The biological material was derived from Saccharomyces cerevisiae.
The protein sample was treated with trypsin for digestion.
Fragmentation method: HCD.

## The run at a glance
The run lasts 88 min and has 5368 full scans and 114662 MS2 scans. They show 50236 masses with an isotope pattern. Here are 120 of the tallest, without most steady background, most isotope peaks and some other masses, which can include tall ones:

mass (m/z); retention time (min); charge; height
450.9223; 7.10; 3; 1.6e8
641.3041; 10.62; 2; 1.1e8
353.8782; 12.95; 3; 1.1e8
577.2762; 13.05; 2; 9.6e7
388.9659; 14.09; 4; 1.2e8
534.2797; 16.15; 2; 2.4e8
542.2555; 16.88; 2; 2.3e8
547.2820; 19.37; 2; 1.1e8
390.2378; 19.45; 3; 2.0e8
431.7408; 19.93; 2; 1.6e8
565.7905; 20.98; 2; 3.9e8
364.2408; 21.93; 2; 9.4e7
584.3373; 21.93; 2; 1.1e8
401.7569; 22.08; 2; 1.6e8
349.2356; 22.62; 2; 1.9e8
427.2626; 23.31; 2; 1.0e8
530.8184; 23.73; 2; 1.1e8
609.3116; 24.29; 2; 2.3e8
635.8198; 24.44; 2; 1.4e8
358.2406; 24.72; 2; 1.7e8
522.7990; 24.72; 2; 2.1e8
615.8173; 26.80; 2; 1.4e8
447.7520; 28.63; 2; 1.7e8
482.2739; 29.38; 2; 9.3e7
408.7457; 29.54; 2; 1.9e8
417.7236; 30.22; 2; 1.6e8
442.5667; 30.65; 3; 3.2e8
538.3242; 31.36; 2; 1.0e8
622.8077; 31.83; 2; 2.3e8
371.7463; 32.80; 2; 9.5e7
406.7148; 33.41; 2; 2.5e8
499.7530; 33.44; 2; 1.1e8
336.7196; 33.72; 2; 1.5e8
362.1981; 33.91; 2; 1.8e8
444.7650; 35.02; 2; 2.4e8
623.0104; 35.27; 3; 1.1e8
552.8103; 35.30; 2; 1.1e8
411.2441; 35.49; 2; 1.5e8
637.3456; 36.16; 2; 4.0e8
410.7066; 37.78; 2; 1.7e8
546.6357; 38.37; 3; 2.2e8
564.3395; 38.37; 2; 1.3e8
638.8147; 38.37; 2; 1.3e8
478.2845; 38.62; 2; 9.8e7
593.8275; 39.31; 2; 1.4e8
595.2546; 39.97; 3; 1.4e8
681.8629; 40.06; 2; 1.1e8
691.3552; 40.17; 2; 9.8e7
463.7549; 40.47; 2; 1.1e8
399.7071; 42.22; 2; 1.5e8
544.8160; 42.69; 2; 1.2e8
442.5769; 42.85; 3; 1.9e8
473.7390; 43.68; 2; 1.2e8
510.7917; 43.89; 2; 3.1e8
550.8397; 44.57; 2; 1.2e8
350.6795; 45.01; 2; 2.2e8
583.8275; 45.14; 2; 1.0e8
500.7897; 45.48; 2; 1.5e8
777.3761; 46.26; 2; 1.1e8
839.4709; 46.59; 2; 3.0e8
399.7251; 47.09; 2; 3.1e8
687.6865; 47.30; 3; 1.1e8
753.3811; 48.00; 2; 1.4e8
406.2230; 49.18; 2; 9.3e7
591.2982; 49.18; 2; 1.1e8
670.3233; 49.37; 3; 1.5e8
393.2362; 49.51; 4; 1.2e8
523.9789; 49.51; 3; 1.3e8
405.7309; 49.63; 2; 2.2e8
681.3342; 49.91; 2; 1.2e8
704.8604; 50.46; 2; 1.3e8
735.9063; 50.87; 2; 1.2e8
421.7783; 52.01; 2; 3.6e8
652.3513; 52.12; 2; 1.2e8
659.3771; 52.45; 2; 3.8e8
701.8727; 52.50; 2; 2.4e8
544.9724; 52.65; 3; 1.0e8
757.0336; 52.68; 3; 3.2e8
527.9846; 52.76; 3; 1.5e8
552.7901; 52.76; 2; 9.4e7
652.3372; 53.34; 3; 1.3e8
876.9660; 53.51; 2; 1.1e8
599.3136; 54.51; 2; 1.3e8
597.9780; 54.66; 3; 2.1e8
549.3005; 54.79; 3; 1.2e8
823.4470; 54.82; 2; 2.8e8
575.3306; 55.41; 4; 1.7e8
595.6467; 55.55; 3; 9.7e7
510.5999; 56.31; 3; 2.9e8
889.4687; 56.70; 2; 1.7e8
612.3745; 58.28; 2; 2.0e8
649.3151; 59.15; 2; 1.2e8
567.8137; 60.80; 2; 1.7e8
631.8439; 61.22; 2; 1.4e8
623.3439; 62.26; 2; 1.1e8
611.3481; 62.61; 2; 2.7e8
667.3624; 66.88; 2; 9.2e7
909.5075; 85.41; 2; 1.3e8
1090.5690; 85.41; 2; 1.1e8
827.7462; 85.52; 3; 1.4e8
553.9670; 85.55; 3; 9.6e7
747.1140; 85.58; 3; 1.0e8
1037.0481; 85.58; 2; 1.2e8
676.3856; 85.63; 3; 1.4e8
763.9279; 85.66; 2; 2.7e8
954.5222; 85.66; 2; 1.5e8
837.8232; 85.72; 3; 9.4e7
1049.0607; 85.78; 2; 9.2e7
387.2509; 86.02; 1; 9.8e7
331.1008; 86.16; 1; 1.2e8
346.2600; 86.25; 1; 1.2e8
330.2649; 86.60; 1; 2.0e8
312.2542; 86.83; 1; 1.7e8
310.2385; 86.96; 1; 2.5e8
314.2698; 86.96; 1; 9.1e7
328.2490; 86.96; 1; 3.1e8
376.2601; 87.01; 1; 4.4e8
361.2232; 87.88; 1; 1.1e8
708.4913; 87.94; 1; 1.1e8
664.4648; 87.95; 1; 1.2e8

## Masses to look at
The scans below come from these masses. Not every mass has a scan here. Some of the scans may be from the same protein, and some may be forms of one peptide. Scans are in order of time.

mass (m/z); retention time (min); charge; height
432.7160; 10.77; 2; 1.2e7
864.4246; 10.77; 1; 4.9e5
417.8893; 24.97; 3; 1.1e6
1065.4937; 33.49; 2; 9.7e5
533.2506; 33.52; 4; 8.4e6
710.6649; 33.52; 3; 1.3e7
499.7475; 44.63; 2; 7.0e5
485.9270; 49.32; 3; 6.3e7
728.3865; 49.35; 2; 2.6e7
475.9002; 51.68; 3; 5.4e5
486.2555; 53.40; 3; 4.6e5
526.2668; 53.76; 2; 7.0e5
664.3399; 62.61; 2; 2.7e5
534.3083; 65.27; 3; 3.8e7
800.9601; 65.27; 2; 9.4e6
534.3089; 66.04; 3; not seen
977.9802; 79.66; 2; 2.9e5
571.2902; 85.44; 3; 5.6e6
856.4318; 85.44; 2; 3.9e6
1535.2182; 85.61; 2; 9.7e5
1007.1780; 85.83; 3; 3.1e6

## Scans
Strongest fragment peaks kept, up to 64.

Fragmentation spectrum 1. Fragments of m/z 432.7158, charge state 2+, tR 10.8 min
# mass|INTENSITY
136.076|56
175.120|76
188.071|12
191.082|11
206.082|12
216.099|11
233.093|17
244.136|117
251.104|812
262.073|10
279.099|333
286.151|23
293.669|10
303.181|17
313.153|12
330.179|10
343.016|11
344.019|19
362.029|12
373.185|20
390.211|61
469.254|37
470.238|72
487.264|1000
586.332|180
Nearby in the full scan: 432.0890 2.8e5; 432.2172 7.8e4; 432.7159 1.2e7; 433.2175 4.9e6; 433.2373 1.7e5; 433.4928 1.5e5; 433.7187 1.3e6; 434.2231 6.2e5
Labelled peaks:
m/z 175.120: y1 +R
m/z 303.181: y2 +Q
m/z 390.211: y3 +S
m/z 487.264: y4 +P
m/z 244.136: y4++
m/z 586.332: y5 +V
m/z 293.669: y5++
m/z 279.099: b2 +DY
m/z 286.151: y2-NH3
m/z 373.185: y3-NH3
m/z 469.254: y4-H2O
m/z 470.238: y4-NH3
m/z 251.104: a2
m/z 216.099: internal SQ
m/z 313.153: internal PSQ
m/z 136.076: imm(Y)
Proposed peptides:
- DYVPSQR	0.99
Protein: 2-oxoglutarate dehydrogenase, mitochondrial (KGD1, P20967)

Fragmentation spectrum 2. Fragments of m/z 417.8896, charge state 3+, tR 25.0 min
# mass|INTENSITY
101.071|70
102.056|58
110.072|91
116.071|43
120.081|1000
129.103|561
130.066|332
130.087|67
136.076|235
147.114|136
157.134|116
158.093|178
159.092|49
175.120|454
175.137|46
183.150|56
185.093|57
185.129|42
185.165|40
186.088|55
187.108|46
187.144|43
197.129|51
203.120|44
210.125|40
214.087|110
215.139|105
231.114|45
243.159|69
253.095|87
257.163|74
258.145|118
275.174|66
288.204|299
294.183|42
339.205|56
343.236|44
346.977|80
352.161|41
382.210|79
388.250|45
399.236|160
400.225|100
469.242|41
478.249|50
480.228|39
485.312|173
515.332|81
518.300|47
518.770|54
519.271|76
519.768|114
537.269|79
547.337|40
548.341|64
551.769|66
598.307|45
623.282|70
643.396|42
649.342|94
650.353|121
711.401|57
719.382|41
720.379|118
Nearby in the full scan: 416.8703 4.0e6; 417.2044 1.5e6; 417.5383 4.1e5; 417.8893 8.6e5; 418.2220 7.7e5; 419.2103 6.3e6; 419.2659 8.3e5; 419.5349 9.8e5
Labelled peaks:
m/z 147.114: y1 +K
m/z 275.174: y2 +Q
m/z 388.250: y3 +L
m/z 485.312: y4 +P
m/z 243.159: y4++
m/z 519.271: y8++
m/z 352.161: b3 +VDH
m/z 480.228: b4 +Q
m/z 129.103: y1-H2O
m/z 130.087: y1-NH3
m/z 257.163: y2-H2O
m/z 258.145: y2-NH3
m/z 187.108: a2
m/z 101.071: imm(Q)
m/z 110.072: imm(H)
m/z 159.092: imm(W)
Proposed peptides:
- VDHQWTPLQK	0.90
Protein: Mitochondrial FAD carrier protein FLX1 (FLX1, P40464)

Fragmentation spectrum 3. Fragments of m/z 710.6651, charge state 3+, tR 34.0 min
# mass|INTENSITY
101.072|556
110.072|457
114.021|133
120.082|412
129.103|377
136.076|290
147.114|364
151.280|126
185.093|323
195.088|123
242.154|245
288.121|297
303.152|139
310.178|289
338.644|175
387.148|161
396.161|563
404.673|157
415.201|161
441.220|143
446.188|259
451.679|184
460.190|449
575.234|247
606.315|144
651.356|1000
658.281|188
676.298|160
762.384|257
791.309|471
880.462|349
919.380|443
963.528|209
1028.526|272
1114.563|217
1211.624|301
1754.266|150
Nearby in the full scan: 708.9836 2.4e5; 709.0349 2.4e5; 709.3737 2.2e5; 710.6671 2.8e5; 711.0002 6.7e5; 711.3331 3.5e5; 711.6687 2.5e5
Labelled peaks:
m/z 147.114: y1 +K
m/z 310.178: y2 +Y
m/z 441.220: y3 +M
m/z 651.356: y5 +PL
m/z 880.462: y7 +TQ
m/z 1114.563: y9 +SF
m/z 1211.624: y10 +P
m/z 606.315: y10++
m/z 195.088: b2 +HG
m/z 446.188: b4 +HN
m/z 575.234: b5 +E
m/z 288.121: b5++
m/z 338.644: b6++ +T
m/z 791.309: b7 +D
m/z 396.161: b7++
m/z 919.380: b8 +Q
m/z 460.190: b8++
m/z 676.298: b12++
m/z 129.103: y1-H2O
m/z 762.384: y6-NH3
m/z 658.281: b6-H2O
m/z 387.148: b7-H2O++
m/z 451.679: b8-NH3++
m/z 185.093: internal PS
m/z 101.072: imm(Q)
m/z 110.072: imm(H)
m/z 120.082: imm(F)
m/z 136.076: imm(Y)
Proposed peptides:
- HGHNETDQPSFTQPLMYK	0.99
Protein: 2-oxoglutarate dehydrogenase, mitochondrial (KGD1, P20967)

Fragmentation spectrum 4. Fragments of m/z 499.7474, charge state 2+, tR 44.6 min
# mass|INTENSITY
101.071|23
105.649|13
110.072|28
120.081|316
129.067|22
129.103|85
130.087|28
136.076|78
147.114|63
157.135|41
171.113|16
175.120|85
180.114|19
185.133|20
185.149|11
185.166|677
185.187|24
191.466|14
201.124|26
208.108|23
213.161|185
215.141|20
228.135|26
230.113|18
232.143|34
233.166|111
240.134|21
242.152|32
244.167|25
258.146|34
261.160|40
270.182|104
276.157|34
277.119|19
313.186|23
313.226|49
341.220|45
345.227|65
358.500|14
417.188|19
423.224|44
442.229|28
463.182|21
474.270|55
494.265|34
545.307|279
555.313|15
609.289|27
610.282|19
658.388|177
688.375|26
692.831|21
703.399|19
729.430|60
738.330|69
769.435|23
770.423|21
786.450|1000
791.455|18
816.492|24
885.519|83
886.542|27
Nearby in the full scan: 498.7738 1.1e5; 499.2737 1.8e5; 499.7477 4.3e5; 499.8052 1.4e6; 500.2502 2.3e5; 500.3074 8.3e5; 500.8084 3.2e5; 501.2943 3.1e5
Labelled peaks:
m/z 147.114: y1 +K
m/z 276.157: y2 +E
m/z 423.224: y3 +F
m/z 494.265: y4 +A
m/z 609.289: y5 +D
m/z 738.330: y6 +E
m/z 261.160: b2 +LF
m/z 129.103: y1-H2O
m/z 130.087: y1-NH3
m/z 258.146: y2-H2O
m/z 233.166: a2
m/z 120.081: imm(F)
Proposed peptides:
- LFEDAFEK	0.95
Protein: 2-oxoglutarate dehydrogenase, mitochondrial (KGD1, P20967)

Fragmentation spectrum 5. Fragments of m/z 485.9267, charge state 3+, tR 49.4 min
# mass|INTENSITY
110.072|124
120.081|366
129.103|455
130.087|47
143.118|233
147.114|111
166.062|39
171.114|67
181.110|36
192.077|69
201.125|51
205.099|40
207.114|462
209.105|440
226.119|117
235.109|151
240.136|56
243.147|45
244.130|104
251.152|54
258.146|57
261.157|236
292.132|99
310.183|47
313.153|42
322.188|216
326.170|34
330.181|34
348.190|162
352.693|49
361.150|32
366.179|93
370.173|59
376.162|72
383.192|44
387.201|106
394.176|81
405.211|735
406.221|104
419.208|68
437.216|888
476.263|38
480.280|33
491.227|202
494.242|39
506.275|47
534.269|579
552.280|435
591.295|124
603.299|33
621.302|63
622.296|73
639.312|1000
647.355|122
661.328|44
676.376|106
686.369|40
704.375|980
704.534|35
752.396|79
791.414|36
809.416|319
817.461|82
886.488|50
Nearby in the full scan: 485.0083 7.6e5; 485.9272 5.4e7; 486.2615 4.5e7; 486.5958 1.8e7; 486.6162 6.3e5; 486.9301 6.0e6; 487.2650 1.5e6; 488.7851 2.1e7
Labelled peaks:
m/z 147.114: y1 +K
m/z 261.157: y2 +N
m/z 348.190: y3 +S
m/z 405.211: y4 +G
m/z 552.280: y5 +F
m/z 639.312: y6 +S
m/z 752.396: y7 +I
m/z 809.416: y8 +G
m/z 209.105: b2 +AH
m/z 322.188: b3 +I
m/z 437.216: b4 +D
m/z 534.269: b5 +P
m/z 647.355: b6 +L
m/z 704.375: b7 +G
m/z 352.693: b7++
m/z 817.461: b8 +I
m/z 129.103: y1-H2O
m/z 130.087: y1-NH3
m/z 243.147: y2-H2O
m/z 244.130: y2-NH3
m/z 330.181: y3-H2O
m/z 387.201: y4-H2O
m/z 621.302: y6-H2O
m/z 791.414: y8-H2O
m/z 419.208: b4-H2O
m/z 686.369: b7-H2O
m/z 886.488: b9-H2O
m/z 181.110: a2
m/z 506.275: a5
m/z 676.376: a7
m/z 143.118: internal LG-CO
m/z 171.114: internal LG
m/z 201.125: internal IS
m/z 205.099: internal FG
m/z 207.114: internal SF-CO
m/z 235.109: internal SF
m/z 240.136: internal GIS-H2O
m/z 251.152: internal HI
m/z 258.146: internal GIS
m/z 292.132: internal SFG
m/z 326.170: internal IDP
m/z 366.179: internal HID
m/z 383.192: internal DPLG
m/z 110.072: imm(H)
m/z 120.081: imm(F)
Proposed peptides:
- AHIDPLGISFGSNK	0.99
Protein: 2-oxoglutarate dehydrogenase, mitochondrial (KGD1, P20967)

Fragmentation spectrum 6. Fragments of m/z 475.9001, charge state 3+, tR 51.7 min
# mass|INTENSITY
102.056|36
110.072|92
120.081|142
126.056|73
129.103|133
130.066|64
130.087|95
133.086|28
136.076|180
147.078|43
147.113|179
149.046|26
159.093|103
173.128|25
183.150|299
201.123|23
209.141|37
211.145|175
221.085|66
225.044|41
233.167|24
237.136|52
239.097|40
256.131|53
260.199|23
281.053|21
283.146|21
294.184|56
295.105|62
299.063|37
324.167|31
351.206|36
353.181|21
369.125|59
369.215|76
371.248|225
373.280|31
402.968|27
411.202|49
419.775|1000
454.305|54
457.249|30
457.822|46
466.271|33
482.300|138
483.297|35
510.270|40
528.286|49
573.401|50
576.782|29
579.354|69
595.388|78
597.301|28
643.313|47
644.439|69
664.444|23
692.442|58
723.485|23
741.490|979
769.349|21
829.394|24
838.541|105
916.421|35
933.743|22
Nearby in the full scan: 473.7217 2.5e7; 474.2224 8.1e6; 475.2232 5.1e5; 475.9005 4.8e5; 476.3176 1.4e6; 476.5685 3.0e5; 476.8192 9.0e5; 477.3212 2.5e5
Labelled peaks:
m/z 147.113: y1 +K
m/z 294.184: y2 +F
m/z 457.249: y3 +Y
m/z 528.286: y4 +A
m/z 643.313: y5 +D
m/z 829.394: y6 +W
m/z 916.421: y7 +S
m/z 576.782: y9++ +HV
m/z 411.202: b4
m/z 510.270: b5 +V
m/z 597.301: b6 +S
m/z 129.103: y1-H2O
m/z 130.087: y1-NH3
m/z 256.131: b3-H2O
m/z 147.078: a2
m/z 324.167: internal SVH
m/z 110.072: imm(H)
m/z 120.081: imm(F)
m/z 136.076: imm(Y)
m/z 159.093: imm(W)
Proposed peptides:
- SSVHVSWDAYFK	0.99
Protein: 2-oxoglutarate dehydrogenase, mitochondrial (KGD1, P20967)

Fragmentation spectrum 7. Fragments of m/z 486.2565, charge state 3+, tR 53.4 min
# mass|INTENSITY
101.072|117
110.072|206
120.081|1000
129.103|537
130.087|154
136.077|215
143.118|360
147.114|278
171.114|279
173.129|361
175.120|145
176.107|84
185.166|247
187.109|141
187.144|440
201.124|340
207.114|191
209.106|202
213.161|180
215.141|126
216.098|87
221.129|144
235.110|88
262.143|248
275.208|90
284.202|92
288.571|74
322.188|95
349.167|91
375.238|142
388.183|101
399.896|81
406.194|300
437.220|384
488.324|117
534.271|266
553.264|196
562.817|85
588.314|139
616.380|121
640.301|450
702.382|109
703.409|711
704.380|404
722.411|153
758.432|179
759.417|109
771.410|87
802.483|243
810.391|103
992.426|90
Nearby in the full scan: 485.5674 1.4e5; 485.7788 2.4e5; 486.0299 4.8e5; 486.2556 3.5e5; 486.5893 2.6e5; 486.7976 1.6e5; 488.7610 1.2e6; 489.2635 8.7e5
Against scan 5, the neutral mass is about 0.99 Da heavier. Shared peaks include scan 5's b2, b3, b4, b5, b7 and y1. Moved by the same mass: scan 5's y2 to 262.143, y4 to 406.194, y5 to 553.264, y6 to 640.301, y8 to 810.391.
Labelled peaks:
m/z 147.114: y1 +K
m/z 262.143: y2 +N(deam)
m/z 349.167: y3 +S
m/z 406.194: y4 +G
m/z 553.264: y5 +F
m/z 640.301: y6 +S
m/z 810.391: y8 +GI
m/z 209.106: b2 +AH
m/z 322.188: b3 +I
m/z 437.220: b4 +D
m/z 534.271: b5 +P
m/z 704.380: b7 +LG
m/z 129.103: y1-H2O
m/z 130.087: y1-NH3
m/z 388.183: y4-H2O
m/z 143.118: internal LG-CO
m/z 171.114: internal LG
m/z 173.129: internal IS-CO
m/z 201.124: internal IS
m/z 207.114: internal SF-CO
m/z 235.110: internal SF
m/z 110.072: imm(H)
m/z 120.081: imm(F)
Proposed peptides:
- AHIDPLGISFGSN(deam)K	0.99
Protein: 2-oxoglutarate dehydrogenase, mitochondrial (KGD1, P20967)

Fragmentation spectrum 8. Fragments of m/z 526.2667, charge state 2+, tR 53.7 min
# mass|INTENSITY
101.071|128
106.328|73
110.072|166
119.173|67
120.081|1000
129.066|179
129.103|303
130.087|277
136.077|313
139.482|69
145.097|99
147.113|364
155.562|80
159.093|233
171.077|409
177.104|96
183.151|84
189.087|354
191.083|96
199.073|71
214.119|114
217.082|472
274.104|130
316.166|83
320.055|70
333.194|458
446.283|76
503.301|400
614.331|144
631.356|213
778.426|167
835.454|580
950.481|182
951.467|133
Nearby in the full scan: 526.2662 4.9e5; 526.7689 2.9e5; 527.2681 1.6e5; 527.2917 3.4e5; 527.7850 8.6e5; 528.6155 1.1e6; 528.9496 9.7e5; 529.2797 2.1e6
Labelled peaks:
m/z 147.113: y1 +K
m/z 333.194: y2 +W
m/z 446.283: y3 +L
m/z 503.301: y4 +G
m/z 631.356: y5 +Q
m/z 778.426: y6 +F
m/z 835.454: y7 +G
m/z 950.481: y8 +D
m/z 217.082: b2 +TD
m/z 274.104: b3 +G
m/z 129.103: y1-H2O
m/z 130.087: y1-NH3
m/z 316.166: y2-NH3
m/z 614.331: y5-NH3
m/z 199.073: b2-H2O
m/z 189.087: a2
m/z 101.071: imm(Q)
m/z 120.081: imm(F)
m/z 159.093: imm(W)
Proposed peptides:
- TDGFQGLWK	0.99
Protein: Mitochondrial FAD carrier protein FLX1 (FLX1, P40464)

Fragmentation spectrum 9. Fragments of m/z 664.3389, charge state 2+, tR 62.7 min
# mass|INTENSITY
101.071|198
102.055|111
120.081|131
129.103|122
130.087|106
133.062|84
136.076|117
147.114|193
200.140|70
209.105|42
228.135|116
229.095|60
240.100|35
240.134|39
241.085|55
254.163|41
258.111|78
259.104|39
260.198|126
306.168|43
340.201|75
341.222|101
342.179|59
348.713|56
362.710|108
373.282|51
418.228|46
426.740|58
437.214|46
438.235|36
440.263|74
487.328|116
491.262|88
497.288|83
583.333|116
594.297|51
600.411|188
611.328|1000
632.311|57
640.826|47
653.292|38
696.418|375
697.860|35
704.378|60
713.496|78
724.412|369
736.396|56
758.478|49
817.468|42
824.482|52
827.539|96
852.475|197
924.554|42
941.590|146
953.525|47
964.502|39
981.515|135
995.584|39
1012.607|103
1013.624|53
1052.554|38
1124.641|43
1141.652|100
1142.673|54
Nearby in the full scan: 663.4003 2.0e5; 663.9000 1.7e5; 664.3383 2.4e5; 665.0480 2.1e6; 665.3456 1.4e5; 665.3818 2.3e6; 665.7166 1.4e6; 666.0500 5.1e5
Relative to scan 5, the neutral mass is about 128.10 Da lighter. Recurring here: scan 5's b2, b4, b7 and b8. Moved by the same mass: scan 5's y2 to 133.062 (y1 here).
Labelled peaks:
m/z 133.062: y1 +N
m/z 209.105: b2 +AH
m/z 437.214: b4 +ID
m/z 704.378: b7 +PLG
m/z 817.468: b8 +I
m/z 259.104: y3-H2O
m/z 120.081: imm(F)
Proposed peptides:
- AHIDPLGISFGSN	0.60
- something else	0.40
Protein: 2-oxoglutarate dehydrogenase, mitochondrial (KGD1, P20967), if the peptide is right

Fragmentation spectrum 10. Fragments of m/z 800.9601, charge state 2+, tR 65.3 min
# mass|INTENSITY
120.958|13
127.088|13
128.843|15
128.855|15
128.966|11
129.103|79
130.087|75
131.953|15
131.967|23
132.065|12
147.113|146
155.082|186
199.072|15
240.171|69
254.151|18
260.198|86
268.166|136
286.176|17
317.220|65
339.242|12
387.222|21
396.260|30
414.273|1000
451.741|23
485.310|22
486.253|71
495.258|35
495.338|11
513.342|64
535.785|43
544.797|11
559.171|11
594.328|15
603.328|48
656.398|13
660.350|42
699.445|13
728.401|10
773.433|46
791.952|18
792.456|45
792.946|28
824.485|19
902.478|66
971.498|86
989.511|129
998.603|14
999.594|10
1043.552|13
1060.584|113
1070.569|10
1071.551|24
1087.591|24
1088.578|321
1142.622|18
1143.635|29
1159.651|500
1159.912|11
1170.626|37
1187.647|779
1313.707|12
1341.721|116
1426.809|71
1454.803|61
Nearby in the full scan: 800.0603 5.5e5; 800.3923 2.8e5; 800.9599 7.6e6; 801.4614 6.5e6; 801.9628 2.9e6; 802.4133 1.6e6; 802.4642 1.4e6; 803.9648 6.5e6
Labelled peaks:
m/z 147.113: y1 +K
m/z 260.198: y2 +I
m/z 317.220: y3 +G
m/z 414.273: y4 +P
m/z 513.342: y5 +V
m/z 699.445: y7 +SV
m/z 603.328: b5
m/z 660.350: b6 +G
m/z 773.433: b7 +L
m/z 387.222: b7++
m/z 902.478: b8 +E
m/z 451.741: b8++
m/z 989.511: b9 +S
m/z 495.258: b9++
m/z 1088.578: b10 +V
m/z 544.797: b10++
m/z 1187.647: b11 +V
m/z 594.328: b11++
m/z 1341.721: b13 +PG
m/z 1454.803: b14 +I
m/z 129.103: y1-H2O
m/z 130.087: y1-NH3
m/z 396.260: y4-H2O
m/z 1426.809: y14-H2O
m/z 971.498: b9-H2O
m/z 486.253: b9-H2O++
m/z 1070.569: b10-H2O
m/z 1071.551: b10-NH3
m/z 535.785: b10-H2O++
m/z 1170.626: b11-NH3
m/z 1060.584: a10
m/z 1159.651: a11
m/z 791.952: precursor-H2O++
m/z 127.088: internal PG-CO
m/z 155.082: internal PG
m/z 254.151: internal VPG
m/z 268.166: internal PGI
m/z 286.176: internal SVV
Proposed peptides:
- RFGLEGLESVVPGIK	0.99
Protein: 2-oxoglutarate dehydrogenase, mitochondrial (KGD1, P20967)

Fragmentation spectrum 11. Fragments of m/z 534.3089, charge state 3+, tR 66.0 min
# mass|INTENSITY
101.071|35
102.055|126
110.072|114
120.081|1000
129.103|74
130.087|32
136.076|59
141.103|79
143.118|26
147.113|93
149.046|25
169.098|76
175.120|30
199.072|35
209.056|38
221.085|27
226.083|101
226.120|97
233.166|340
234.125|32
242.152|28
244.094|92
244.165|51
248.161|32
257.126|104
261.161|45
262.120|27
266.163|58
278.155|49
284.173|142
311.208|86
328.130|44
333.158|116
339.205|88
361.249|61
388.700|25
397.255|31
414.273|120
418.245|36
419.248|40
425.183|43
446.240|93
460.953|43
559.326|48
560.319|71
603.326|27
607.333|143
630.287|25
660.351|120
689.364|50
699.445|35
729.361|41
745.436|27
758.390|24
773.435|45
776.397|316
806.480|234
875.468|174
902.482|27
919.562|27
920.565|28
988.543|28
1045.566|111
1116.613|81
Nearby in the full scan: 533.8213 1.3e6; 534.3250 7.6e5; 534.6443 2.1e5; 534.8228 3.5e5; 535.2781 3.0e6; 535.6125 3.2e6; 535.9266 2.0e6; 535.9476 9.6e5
Same neutral mass as scan 10, at another charge. Recurring here: scan 10's b5, b6, b7, b8, y1, y4 and y7.
Labelled peaks:
m/z 147.113: y1 +K
m/z 414.273: y4 +PGI
m/z 699.445: y7 +SVV
m/z 603.326: b5
m/z 660.351: b6 +G
m/z 773.435: b7 +L
m/z 902.482: b8 +E
m/z 129.103: y1-H2O
m/z 130.087: y1-NH3
m/z 745.436: a7
m/z 102.055: imm(E)
m/z 120.081: imm(F)
Proposed peptides:
- RFGLEGLESVVPGIK	0.90
Protein: 2-oxoglutarate dehydrogenase, mitochondrial (KGD1, P20967)

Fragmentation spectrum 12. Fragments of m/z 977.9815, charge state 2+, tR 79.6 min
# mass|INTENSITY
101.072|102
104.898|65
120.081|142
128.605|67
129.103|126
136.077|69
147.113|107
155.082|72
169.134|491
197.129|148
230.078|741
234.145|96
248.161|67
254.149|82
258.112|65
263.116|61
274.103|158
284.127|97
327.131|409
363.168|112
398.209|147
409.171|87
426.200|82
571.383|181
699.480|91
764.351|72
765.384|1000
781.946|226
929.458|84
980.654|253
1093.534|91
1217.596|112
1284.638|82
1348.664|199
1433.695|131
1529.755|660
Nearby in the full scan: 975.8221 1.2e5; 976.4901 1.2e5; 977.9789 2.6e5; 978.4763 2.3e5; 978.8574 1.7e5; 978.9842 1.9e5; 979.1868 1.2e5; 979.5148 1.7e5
Labelled peaks:
m/z 147.113: y1 +K
m/z 234.145: y2 +S
m/z 1529.755: y13
m/z 765.384: y13++
m/z 230.078: b2 +NN(deam)
m/z 327.131: b3 +P
m/z 426.200: b4 +V
m/z 129.103: y1-H2O
m/z 409.171: b4-NH3
m/z 169.134: internal PV-CO
m/z 197.129: internal PV
m/z 120.081: imm(F)
m/z 136.077: imm(Y)
Proposed peptides:
- NN(deam)PVPPELTLDYYGFSK	0.60
- N(deam)NPVPPELTLDYYGFSK	0.25
Protein: 2-oxoglutarate dehydrogenase, mitochondrial (KGD1, P20967)

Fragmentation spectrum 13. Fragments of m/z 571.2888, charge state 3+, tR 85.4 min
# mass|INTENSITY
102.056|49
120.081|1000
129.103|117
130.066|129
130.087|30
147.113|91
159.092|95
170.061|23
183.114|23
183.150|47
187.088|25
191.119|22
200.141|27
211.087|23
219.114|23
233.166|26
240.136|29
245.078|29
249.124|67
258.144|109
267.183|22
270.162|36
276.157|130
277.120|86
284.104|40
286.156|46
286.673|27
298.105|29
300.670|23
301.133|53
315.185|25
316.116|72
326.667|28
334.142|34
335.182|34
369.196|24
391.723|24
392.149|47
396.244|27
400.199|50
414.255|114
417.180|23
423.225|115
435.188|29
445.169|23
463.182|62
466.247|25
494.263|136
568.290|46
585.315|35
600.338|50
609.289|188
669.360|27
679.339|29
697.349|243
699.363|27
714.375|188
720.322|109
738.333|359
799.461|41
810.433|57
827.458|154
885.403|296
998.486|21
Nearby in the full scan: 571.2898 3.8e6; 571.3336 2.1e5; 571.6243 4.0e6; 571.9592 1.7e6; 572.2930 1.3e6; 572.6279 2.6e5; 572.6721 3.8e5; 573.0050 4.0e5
Against scan 4, this peptide measures about 713.36 Da heavier. The peaks in common include that scan's y1, y2, y3, y4, y5 and y6.
Labelled peaks:
m/z 147.113: y1 +K
m/z 276.157: y2 +E
m/z 423.225: y3 +F
m/z 494.263: y4 +A
m/z 609.289: y5 +D
m/z 738.333: y6 +E
m/z 885.403: y7 +F
m/z 998.486: y8 +L
m/z 315.185: b2 +KW
m/z 414.255: b3 +V
m/z 600.338: b4 +W
m/z 300.670: b4++
m/z 714.375: b5 +N
m/z 827.458: b6 +L
m/z 129.103: y1-H2O
m/z 130.087: y1-NH3
m/z 258.144: y2-H2O
m/z 720.322: y6-H2O
m/z 396.244: b3-H2O
m/z 697.349: b5-NH3
m/z 810.433: b6-NH3
m/z 799.461: a6
m/z 191.119: internal AF-CO
m/z 219.114: internal AF
m/z 245.078: internal ED
m/z 249.124: internal FE-CO
m/z 277.120: internal FE
m/z 286.156: internal WV
m/z 298.105: internal EDA-H2O
m/z 301.133: internal WN
m/z 316.116: internal EDA
m/z 334.142: internal DAF
m/z 392.149: internal FED
m/z 400.199: internal VWN
m/z 463.182: internal FEDA
m/z 102.056: imm(E)
m/z 120.081: imm(F)
m/z 159.092: imm(W)
Proposed peptides:
- KWVWNLFEDAFEK	0.99
Protein: 2-oxoglutarate dehydrogenase, mitochondrial (KGD1, P20967)

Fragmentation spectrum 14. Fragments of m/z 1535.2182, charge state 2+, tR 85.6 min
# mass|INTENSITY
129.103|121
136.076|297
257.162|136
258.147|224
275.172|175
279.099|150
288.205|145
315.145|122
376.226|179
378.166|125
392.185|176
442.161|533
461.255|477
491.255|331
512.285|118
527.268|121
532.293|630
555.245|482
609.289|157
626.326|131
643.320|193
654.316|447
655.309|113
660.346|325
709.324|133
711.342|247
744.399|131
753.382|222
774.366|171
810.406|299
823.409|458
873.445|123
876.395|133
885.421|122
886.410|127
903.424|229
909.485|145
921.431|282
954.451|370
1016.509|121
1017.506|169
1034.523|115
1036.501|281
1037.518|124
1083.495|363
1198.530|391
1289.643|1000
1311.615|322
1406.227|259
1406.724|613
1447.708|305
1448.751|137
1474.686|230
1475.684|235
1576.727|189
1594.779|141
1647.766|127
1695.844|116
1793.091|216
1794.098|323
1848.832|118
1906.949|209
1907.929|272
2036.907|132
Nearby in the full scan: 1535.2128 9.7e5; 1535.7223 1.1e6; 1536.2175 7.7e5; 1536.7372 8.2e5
Labelled peaks:
m/z 275.172: y2 +QK
m/z 461.255: y3 +W
m/z 532.293: y4 +A
m/z 660.346: y5 +Q
m/z 823.409: y6 +Y
m/z 954.451: y7 +M
m/z 1083.495: y8 +E
m/z 1198.530: y9 +D
m/z 1311.615: y10 +I
m/z 1474.686: y11 +Y
m/z 774.366: b8
m/z 921.431: b9 +F
m/z 1034.523: b10 +L
m/z 129.103: y1-H2O
m/z 257.162: y2-H2O
m/z 258.147: y2-NH3
m/z 643.320: y5-NH3
m/z 903.424: b9-H2O
m/z 1016.509: b10-H2O
m/z 1017.506: b10-NH3
m/z 392.185: internal YID
m/z 136.076: imm(Y)
m/z 1475.684: y11 isotope
Proposed peptides:
- LATTGTDNFLSTSNATYIDEMYQAWQK	0.99
Protein: 2-oxoglutarate dehydrogenase, mitochondrial (KGD1, P20967)

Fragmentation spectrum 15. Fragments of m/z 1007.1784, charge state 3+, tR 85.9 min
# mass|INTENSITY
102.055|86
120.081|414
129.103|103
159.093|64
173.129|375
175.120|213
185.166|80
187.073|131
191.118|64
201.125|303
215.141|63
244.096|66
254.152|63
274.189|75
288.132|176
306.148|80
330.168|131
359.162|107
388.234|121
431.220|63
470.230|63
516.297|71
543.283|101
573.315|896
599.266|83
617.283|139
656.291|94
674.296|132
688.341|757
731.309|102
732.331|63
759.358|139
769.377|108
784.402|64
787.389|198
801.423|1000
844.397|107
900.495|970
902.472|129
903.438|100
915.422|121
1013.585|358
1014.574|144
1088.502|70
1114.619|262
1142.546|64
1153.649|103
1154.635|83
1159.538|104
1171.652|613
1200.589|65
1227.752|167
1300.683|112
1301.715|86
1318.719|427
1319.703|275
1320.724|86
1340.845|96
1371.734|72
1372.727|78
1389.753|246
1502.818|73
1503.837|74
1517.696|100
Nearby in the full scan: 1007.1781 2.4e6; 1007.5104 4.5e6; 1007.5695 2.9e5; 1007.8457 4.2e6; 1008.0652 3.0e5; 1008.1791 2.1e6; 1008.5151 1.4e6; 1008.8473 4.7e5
Labelled peaks:
m/z 175.120: y1 +R
m/z 274.189: y2 +V
m/z 388.234: y3 +N
m/z 516.297: y4 +Q
m/z 573.315: y5 +G
m/z 688.341: y6 +D
m/z 801.423: y7 +L
m/z 900.495: y8 +V
m/z 1013.585: y9 +L
m/z 1114.619: y10 +T
m/z 1171.652: y11 +G
m/z 1318.719: y12 +F
m/z 1389.753: y13 +A
m/z 201.125: b2 +SI
m/z 330.168: b3 +E
m/z 431.220: b4 +T
m/z 617.283: b6 +GE
m/z 674.296: b7 +G
m/z 787.389: b8 +I
m/z 1088.502: b10 +DW
m/z 1159.538: b11 +A
m/z 1517.696: b15
m/z 784.402: y7-NH3
m/z 1153.649: y11-H2O
m/z 1154.635: y11-NH3
m/z 1371.734: y13-H2O
m/z 1372.727: y13-NH3
m/z 470.230: b5-H2O
m/z 599.266: b6-H2O
m/z 656.291: b7-H2O
m/z 769.377: b8-H2O
m/z 173.129: a2
m/z 187.073: internal GE
m/z 215.141: internal TL
m/z 244.096: internal GEG
m/z 306.148: internal FGT
m/z 102.055: imm(E)
m/z 120.081: imm(F)
m/z 159.093: imm(W)
Proposed peptides:
- SIETGEGIDWATGEALAFGTLVLDGQNVR	0.99
Protein: 2-oxoglutarate dehydrogenase, mitochondrial (KGD1, P20967)

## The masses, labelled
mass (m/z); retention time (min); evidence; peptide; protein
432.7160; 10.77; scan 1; DYVPSQR; KGD1
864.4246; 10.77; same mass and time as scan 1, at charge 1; DYVPSQR; KGD1
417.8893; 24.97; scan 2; VDHQWTPLQK; FLX1
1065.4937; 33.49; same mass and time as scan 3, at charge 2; HGHNETDQPSFTQPLMYK; KGD1
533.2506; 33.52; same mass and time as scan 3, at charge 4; HGHNETDQPSFTQPLMYK; KGD1
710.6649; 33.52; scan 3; HGHNETDQPSFTQPLMYK; KGD1
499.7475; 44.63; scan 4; LFEDAFEK; KGD1
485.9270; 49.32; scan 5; AHIDPLGISFGSNK; KGD1
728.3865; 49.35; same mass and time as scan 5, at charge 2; AHIDPLGISFGSNK; KGD1
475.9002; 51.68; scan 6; SSVHVSWDAYFK; KGD1
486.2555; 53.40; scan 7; AHIDPLGISFGSN(deam)K; KGD1
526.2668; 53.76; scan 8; TDGFQGLWK; FLX1
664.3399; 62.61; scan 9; AHIDPLGISFGSN (uncertain); KGD1, if the peptide is right
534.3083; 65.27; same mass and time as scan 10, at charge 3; RFGLEGLESVVPGIK; KGD1
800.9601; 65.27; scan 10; RFGLEGLESVVPGIK; KGD1
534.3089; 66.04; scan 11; RFGLEGLESVVPGIK; KGD1
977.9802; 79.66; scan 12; NN(deam)PVPPELTLDYYGFSK (site uncertain); KGD1
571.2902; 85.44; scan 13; KWVWNLFEDAFEK; KGD1
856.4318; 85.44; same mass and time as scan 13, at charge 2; KWVWNLFEDAFEK; KGD1
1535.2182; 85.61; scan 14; LATTGTDNFLSTSNATYIDEMYQAWQK; KGD1
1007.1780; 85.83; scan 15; SIETGEGIDWATGEALAFGTLVLDGQNVR; KGD1

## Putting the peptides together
- Scans 1, 3, 4, 5, 6, 7, 10, 11, 12, 13, 14 and 15: 10 peptides of 2-oxoglutarate dehydrogenase, mitochondrial (KGD1, P20967). These scans cover residues 36-62, 65-76, 140-170, 271-285, 506-523, 555-567, 570-576 and 639-667 of its 1014 residues. Scan 9 may belong here too.
- Scans 2 and 8: 2 peptides of Mitochondrial FAD carrier protein FLX1 (FLX1, P40464). These scans cover residues 2-11 and 177-185 of its 311 residues.